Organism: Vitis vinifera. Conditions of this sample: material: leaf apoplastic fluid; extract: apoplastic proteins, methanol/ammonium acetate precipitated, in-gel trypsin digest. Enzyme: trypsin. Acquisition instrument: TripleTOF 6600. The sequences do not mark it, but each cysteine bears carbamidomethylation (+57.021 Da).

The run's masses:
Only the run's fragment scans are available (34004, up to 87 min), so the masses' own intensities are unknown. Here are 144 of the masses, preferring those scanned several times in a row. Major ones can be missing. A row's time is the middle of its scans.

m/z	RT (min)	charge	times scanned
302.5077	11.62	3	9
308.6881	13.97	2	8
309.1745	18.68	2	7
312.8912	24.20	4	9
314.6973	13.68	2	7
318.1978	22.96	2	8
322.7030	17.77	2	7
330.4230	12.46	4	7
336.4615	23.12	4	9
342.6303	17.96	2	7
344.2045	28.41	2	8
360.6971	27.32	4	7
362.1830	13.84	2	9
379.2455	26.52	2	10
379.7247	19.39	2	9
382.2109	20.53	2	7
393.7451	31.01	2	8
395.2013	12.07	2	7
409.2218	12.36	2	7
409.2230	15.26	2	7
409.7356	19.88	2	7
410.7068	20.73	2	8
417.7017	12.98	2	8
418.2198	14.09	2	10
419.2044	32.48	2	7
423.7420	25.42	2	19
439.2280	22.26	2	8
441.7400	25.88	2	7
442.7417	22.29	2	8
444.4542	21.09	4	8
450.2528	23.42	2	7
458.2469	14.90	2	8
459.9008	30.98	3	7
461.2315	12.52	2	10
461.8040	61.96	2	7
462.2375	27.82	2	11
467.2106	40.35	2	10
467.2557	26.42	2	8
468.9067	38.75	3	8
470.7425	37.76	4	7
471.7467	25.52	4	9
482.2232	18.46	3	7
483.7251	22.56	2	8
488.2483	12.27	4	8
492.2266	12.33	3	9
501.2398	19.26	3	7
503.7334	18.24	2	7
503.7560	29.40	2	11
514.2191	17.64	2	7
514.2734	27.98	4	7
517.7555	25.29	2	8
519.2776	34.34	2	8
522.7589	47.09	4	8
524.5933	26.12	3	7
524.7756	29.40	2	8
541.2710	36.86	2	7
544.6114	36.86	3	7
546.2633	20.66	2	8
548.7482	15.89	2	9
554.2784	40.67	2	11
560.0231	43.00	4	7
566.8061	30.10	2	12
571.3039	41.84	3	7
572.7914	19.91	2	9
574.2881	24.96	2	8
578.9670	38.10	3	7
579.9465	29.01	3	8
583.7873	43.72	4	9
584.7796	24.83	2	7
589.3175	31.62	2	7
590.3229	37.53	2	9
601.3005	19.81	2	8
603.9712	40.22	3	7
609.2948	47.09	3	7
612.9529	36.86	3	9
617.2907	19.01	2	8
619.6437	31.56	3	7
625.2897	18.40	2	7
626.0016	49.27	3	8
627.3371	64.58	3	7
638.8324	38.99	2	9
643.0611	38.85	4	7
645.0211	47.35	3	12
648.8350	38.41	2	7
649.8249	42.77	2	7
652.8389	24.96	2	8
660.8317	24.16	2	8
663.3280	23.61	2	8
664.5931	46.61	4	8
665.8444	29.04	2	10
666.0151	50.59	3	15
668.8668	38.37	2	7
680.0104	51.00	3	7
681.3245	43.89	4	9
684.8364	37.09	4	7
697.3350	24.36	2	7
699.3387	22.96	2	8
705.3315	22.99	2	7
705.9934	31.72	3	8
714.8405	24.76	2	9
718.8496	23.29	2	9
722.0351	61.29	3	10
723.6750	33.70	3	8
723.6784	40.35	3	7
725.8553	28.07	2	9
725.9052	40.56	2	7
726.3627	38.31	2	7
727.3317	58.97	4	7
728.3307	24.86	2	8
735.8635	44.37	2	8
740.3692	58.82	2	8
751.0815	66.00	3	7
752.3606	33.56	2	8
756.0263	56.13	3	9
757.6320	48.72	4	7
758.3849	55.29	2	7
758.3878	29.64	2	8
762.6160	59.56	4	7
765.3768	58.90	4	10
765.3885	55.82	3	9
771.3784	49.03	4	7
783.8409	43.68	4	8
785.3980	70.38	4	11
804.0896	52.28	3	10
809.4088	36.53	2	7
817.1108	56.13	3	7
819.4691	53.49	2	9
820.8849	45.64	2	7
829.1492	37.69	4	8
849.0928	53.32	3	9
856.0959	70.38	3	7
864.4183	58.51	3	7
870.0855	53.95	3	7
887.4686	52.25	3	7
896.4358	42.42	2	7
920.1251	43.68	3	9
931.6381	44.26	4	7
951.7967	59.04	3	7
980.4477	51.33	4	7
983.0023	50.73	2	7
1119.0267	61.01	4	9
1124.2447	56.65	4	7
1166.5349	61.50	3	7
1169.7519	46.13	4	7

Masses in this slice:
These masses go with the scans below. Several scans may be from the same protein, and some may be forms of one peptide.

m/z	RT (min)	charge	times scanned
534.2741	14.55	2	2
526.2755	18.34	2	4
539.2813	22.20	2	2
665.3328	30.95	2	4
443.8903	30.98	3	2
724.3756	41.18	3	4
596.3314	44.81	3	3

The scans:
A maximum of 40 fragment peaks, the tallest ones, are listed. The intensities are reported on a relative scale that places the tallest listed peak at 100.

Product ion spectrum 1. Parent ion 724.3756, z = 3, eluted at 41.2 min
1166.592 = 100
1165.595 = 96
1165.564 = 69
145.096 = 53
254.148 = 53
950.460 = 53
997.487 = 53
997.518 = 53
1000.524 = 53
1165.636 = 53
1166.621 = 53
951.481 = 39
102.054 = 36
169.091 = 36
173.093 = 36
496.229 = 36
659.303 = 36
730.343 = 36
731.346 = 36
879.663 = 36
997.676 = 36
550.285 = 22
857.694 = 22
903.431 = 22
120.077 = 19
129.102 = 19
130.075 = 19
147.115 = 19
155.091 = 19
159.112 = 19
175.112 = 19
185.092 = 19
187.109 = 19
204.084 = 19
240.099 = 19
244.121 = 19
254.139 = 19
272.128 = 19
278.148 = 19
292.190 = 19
Match: ATVSVEQYKPAPAVAYFSSR - 90%
Source protein: CO(2)-response secreted protease (VitviT2T_027926, A0ABY9DTG7)
Annotation:
mz,ion
1166.592,y11 M+1
1165.595,y11
145.096,a2
254.148,b3-H2O
950.460,y17++
997.518,y9
102.054,E immonium
173.093,b2
496.229,y4
659.303,y5
730.343,y6
903.431,b17-NH3++
120.077,F immonium
175.112,y1

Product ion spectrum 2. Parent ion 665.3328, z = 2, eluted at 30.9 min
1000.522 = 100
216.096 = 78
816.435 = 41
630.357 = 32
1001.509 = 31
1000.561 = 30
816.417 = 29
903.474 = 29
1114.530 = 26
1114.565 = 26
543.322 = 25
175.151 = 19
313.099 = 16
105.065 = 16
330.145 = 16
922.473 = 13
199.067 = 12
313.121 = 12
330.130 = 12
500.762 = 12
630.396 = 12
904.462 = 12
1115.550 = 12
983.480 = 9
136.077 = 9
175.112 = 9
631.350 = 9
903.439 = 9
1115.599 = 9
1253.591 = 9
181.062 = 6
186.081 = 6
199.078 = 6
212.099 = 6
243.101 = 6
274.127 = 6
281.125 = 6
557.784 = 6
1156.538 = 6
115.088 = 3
Match: SQNPSWSPSAIR - 99%
Source protein: CO(2)-response secreted protease (VitviT2T_027926, A0ABY9DTG7)
Annotation:
mz,ion
1000.522,y9
216.096,b2
816.435,y7
630.357,y6
1001.509,y9 M+1
903.474,y8
1114.565,y10
543.322,y5
330.145,b3
199.067,b2-NH3
313.121,b3-NH3
500.762,y9++
904.462,y8 M+1
1115.550,y10 M+1
983.480,y9-NH3
631.350,y6 M+1
212.099,internal NP
557.784,y10++

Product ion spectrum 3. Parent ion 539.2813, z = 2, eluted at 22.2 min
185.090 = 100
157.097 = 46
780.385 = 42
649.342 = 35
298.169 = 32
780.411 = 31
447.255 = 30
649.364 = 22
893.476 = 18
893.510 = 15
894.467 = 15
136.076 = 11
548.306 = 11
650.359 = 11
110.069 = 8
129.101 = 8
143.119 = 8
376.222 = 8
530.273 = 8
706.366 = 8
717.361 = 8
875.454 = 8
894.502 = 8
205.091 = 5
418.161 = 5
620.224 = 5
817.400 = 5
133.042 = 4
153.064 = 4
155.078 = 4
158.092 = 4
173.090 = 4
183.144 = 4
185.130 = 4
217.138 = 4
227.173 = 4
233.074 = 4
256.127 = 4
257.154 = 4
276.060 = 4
Match: [+26.0157]-SAIMTTATQK - 80%
Source protein: CO(2)-response secreted protease (VitviT2T_027926, A0ABY9DTG7), if the peptide is right
Annotation:
mz,ion
185.090,b2
157.097,a2
780.385,y7
649.342,y6
298.169,b3
447.255,y4
893.476,y8
894.467,y8 M+1
548.306,y5
129.101,y1-H2O
376.222,y3
530.273,b5
875.454,y8-H2O
155.078,internal TA-H2O
173.090,internal TA
185.130,internal AI

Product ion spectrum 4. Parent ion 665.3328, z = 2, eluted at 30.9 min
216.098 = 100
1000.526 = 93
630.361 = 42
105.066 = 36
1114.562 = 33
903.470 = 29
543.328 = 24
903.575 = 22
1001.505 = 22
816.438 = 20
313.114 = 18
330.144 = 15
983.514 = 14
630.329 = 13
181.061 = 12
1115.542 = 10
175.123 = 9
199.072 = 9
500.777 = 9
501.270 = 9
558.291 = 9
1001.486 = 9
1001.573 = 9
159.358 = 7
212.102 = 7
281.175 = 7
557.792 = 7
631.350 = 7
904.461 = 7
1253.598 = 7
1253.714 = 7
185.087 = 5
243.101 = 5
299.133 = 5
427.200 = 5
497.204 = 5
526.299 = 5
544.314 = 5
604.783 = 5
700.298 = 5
Same precursor as scan 2 and at about the same time. The peaks in common include scan 2's b3, y5, y6, y7, y8, y9, y10 and y10++.
Match: SQNPSWSPSAIR - 99%
Source protein: CO(2)-response secreted protease (VitviT2T_027926, A0ABY9DTG7)
Annotation:
mz,ion
216.098,b2
1000.526,y9
630.361,y6
1114.562,y10
903.470,y8
543.328,y5
816.438,y7
313.114,b3-NH3
330.144,b3
983.514,y9-NH3
175.123,y1
199.072,b2-NH3
500.777,y9++
501.270,y9++ M+1
558.291,y10++ M+1
212.102,internal NP
557.792,y10++
904.461,y8 M+1
299.133,internal NPS
427.200,b4
497.204,b5-NH3
526.299,y5-NH3
700.298,b6

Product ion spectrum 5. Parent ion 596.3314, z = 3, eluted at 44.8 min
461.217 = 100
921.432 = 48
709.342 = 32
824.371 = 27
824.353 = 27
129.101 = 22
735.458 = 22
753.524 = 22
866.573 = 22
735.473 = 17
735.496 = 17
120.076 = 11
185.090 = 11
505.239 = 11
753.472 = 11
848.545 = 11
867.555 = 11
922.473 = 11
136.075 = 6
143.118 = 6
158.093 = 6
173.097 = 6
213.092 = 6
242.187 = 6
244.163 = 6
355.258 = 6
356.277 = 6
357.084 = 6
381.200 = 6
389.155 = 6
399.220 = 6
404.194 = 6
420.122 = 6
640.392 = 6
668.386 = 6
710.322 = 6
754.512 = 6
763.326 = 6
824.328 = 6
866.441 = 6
Match: IKLISPTLPDGFTCPK - 99%
Source protein: CO(2)-response secreted protease (VitviT2T_027926, A0ABY9DTG7)
Annotation:
mz,ion
461.217,y8++
921.432,y8
709.342,y6
824.353,y7
129.101,y1-H2O
866.573,b8
735.473,b7-H2O
185.090,internal SP
505.239,y4
753.472,b7
848.545,b8-H2O
242.187,b2
244.163,y2
355.258,b3
399.220,internal ISPT
404.194,y3

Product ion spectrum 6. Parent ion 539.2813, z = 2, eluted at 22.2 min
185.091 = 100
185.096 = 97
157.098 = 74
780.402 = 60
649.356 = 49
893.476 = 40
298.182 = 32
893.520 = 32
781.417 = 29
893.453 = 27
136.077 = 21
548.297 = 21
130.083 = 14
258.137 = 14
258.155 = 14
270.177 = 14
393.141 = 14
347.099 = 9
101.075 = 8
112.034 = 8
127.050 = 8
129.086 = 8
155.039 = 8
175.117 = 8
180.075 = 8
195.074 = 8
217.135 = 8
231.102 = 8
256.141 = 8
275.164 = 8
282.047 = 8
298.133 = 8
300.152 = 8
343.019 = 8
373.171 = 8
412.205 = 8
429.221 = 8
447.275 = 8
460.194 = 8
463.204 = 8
Match: [+26.0157]-SAIMTTATQK - 80%
Source protein: CO(2)-response secreted protease (VitviT2T_027926, A0ABY9DTG7), if the peptide is right
Annotation:
mz,ion
185.091,b2
157.098,a2
780.402,y7
649.356,y6
893.476,y8
298.182,b3
781.417,y7 M+1
548.297,y5
130.083,y1-NH3
258.137,y2-NH3
270.177,a3
275.164,y2
429.221,b4

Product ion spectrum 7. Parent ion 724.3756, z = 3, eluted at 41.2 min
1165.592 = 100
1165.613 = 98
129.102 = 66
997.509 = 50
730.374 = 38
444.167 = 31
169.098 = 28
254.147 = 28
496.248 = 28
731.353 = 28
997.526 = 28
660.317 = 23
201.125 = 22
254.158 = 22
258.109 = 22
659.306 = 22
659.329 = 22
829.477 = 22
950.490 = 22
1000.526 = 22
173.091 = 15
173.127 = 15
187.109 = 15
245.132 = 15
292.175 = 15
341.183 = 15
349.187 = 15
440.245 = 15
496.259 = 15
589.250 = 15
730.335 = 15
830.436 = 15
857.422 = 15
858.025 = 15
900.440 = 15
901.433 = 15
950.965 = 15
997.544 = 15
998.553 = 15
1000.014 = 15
The same precursor as scan 1 and at about the same time. The peaks in common include scan 1's b2, y5, y6, y9 and y11.
Match: ATVSVEQYKPAPAVAYFSSR - 99%
Source protein: CO(2)-response secreted protease (VitviT2T_027926, A0ABY9DTG7)
Annotation:
mz,ion
1165.592,y11
997.509,y9
254.147,b3-H2O
496.248,y4
659.306,y5
950.490,y17++
1000.526,y18++ M+1
173.091,b2
341.183,b4-H2O
349.187,y3
440.245,b5-H2O
730.335,y6
857.422,y15++
900.440,y8
901.433,y8 M+1
1000.014,y18++

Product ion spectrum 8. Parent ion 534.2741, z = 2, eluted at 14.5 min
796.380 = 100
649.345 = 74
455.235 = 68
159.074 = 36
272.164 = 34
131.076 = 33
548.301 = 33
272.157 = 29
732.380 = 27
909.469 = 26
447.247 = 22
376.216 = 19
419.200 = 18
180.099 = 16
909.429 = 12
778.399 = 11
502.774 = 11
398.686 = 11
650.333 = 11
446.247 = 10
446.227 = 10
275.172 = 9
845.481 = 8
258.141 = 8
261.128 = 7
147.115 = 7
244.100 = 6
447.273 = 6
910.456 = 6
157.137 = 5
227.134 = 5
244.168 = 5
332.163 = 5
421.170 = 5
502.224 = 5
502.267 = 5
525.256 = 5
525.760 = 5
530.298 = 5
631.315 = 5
Match: SAIM[+15.9949]TTATQK - 99%
Source protein: CO(2)-response secreted protease (VitviT2T_027926, A0ABY9DTG7)
Annotation:
mz,ion
796.380,y7
649.345,y6
455.235,y8++
159.074,b2
272.164,b3
131.076,a2
548.301,y5
732.380,y7-CH4SO
909.469,y8
447.247,y4
376.216,y3
419.200,b4
778.399,y7-H2O
398.686,y7++
446.227,y8-H2O++
275.172,y2
258.141,y2-NH3
261.128,internal IM[+15.9949]
147.115,y1
244.168,a3
332.163,internal AIM[+15.9949]
421.170,internal M[+15.9949]TTA
502.224,b5-H2O
502.267,parent-CH4SO++
525.256,parent-H2O++
525.760,parent-NH3++
530.298,y5-H2O
631.315,y6-H2O

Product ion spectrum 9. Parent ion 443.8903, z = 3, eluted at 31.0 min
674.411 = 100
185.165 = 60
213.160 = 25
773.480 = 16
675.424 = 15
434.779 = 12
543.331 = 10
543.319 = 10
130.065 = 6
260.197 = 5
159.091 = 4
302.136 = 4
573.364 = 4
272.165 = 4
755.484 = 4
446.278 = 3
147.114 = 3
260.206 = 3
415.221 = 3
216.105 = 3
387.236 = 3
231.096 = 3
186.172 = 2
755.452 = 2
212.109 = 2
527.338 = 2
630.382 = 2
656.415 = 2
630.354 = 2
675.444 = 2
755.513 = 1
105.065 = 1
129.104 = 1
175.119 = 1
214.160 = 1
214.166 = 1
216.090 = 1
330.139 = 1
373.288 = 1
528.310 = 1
The same neutral mass as scan 2, at another charge and at about the same time. Shared peaks include that scan's b3, y5 and y6.
Match: SQNPSWSPSAIR - 90%
Source protein: CO(2)-response secreted protease (VitviT2T_027926, A0ABY9DTG7)
Annotation:
mz,ion
543.319,y5
159.091,W immonium
272.165,y5++
446.278,y4
630.354,y6
175.119,y1
330.139,b3

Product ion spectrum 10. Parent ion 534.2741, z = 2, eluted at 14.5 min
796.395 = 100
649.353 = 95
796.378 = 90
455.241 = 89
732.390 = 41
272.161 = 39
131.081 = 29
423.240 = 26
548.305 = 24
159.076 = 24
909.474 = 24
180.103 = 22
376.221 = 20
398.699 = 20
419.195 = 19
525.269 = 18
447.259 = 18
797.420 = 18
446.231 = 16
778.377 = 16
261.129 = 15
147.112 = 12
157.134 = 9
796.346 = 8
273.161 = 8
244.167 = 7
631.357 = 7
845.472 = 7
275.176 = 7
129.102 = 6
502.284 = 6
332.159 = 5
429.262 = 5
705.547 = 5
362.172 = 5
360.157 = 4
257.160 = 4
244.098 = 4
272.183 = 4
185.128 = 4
Same precursor as scan 8 and at about the same time. Recurring here: scan 8's y1, y2, y3, y5, y6, y7, y8 and y8++.
Match: SAIM[+15.9949]TTATQK - 99%
Source protein: CO(2)-response secreted protease (VitviT2T_027926, A0ABY9DTG7)
Annotation:
mz,ion
796.395,y7
649.353,y6
455.241,y8++
732.390,y7-CH4SO
272.161,b3
131.081,a2
423.240,y8-CH4SO++
548.305,y5
159.076,b2
909.474,y8
376.221,y3
398.699,y7++
419.195,b4
525.269,parent-H2O++
447.259,y4
446.231,y8-H2O++
778.377,y7-H2O
261.129,internal IM[+15.9949]
147.112,y1
157.134,internal AI-CO
273.161,b3 M+1
244.167,a3
845.472,y8-CH4SO
275.176,y2
129.102,y1-H2O
502.284,parent-CH4SO++
362.172,internal IM[+15.9949]T
257.160,y2-H2O
185.128,internal AI

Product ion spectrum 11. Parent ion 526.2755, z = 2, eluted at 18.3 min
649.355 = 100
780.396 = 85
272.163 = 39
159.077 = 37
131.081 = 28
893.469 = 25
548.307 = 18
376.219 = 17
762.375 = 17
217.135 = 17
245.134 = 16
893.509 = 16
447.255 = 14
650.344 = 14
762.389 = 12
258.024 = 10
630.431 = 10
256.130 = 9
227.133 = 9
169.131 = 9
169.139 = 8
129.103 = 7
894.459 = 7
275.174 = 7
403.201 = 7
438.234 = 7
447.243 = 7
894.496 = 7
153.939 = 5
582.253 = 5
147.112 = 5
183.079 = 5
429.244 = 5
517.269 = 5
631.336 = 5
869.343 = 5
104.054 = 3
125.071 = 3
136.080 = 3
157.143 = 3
Against scan 8, the neutral mass is about 16.00 Da lighter. Shared peaks include that scan's b2, b3, y1, y2, y3, y4, y5 and y6. Moved by the same mass, divided by the ion's charge: that scan's b4 to 403.201, y7 to 780.396, y8 to 893.469, y8++ to 447.243.
Match: SAIMTTATQK - 99%
Source protein: CO(2)-response secreted protease (VitviT2T_027926, A0ABY9DTG7)
Annotation:
mz,ion
649.355,y6
780.396,y7
272.163,b3
159.077,b2
131.081,a2
893.469,y8
548.307,y5
376.219,y3
762.375,y7-H2O
217.135,internal IM-CO
245.134,internal IM
447.255,y4
129.103,y1-H2O
894.459,y8 M+1
275.174,y2
403.201,b4
438.234,y8-H2O++
447.243,y8++
147.112,y1
429.244,y4-H2O
517.269,parent-H2O++
631.336,y6-H2O
104.054,M immonium

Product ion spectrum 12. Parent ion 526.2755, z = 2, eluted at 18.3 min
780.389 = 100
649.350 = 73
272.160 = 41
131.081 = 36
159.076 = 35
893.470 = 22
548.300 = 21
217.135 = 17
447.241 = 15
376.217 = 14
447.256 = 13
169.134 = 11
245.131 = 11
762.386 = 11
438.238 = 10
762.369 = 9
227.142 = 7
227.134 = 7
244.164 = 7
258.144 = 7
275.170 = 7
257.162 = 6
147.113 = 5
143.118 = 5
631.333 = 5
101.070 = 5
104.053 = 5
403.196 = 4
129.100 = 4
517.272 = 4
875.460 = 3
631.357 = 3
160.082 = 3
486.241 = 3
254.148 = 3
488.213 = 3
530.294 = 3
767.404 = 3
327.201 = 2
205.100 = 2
The same precursor as scan 11 and at about the same time. The peaks in common include scan 11's y2, y3, y4, y5, y6, y7, y8 and y8++.
Match: SAIMTTATQK - 99%
Source protein: CO(2)-response secreted protease (VitviT2T_027926, A0ABY9DTG7)
Annotation:
mz,ion
780.389,y7
649.350,y6
272.160,b3
131.081,a2
159.076,b2
893.470,y8
548.300,y5
217.135,internal IM-CO
447.241,y8++
376.217,y3
447.256,y4
245.131,internal IM
762.386,y7-H2O
438.238,y8-H2O++
244.164,a3
258.144,y2-NH3
275.170,y2
257.162,y2-H2O
147.113,y1
631.333,y6-H2O
101.070,Q immonium
104.053,M immonium
403.196,b4
129.100,y1-H2O
517.272,parent-H2O++
875.460,y8-H2O
160.082,b2 M+1
486.241,b5-H2O
254.148,b3-H2O
530.294,y5-H2O

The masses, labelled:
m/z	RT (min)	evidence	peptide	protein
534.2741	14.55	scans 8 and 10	SAIM[+15.9949]TTATQK	CO(2)-response secreted protease (A0ABY9DTG7)
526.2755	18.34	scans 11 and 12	SAIMTTATQK	CO(2)-response secreted protease (A0ABY9DTG7)
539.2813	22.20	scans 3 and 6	[+26.0157]-SAIMTTATQK (uncertain)	CO(2)-response secreted protease (A0ABY9DTG7), if the peptide is right
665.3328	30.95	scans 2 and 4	SQNPSWSPSAIR	CO(2)-response secreted protease (A0ABY9DTG7)
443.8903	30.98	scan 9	SQNPSWSPSAIR	CO(2)-response secreted protease (A0ABY9DTG7)
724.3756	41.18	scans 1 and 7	ATVSVEQYKPAPAVAYFSSR	CO(2)-response secreted protease (A0ABY9DTG7)
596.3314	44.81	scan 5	IKLISPTLPDGFTCPK	CO(2)-response secreted protease (A0ABY9DTG7)

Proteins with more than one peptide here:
- Scans 1, 2, 4, 5, 7, 8, 9, 10, 11 and 12: 4 peptides of CO(2)-response secreted protease (VitviT2T_027926, A0ABY9DTG7). These scans cover residues 480-499, 563-584 and 642-657 of its 768 residues. Scans 3 and 6 may belong here too.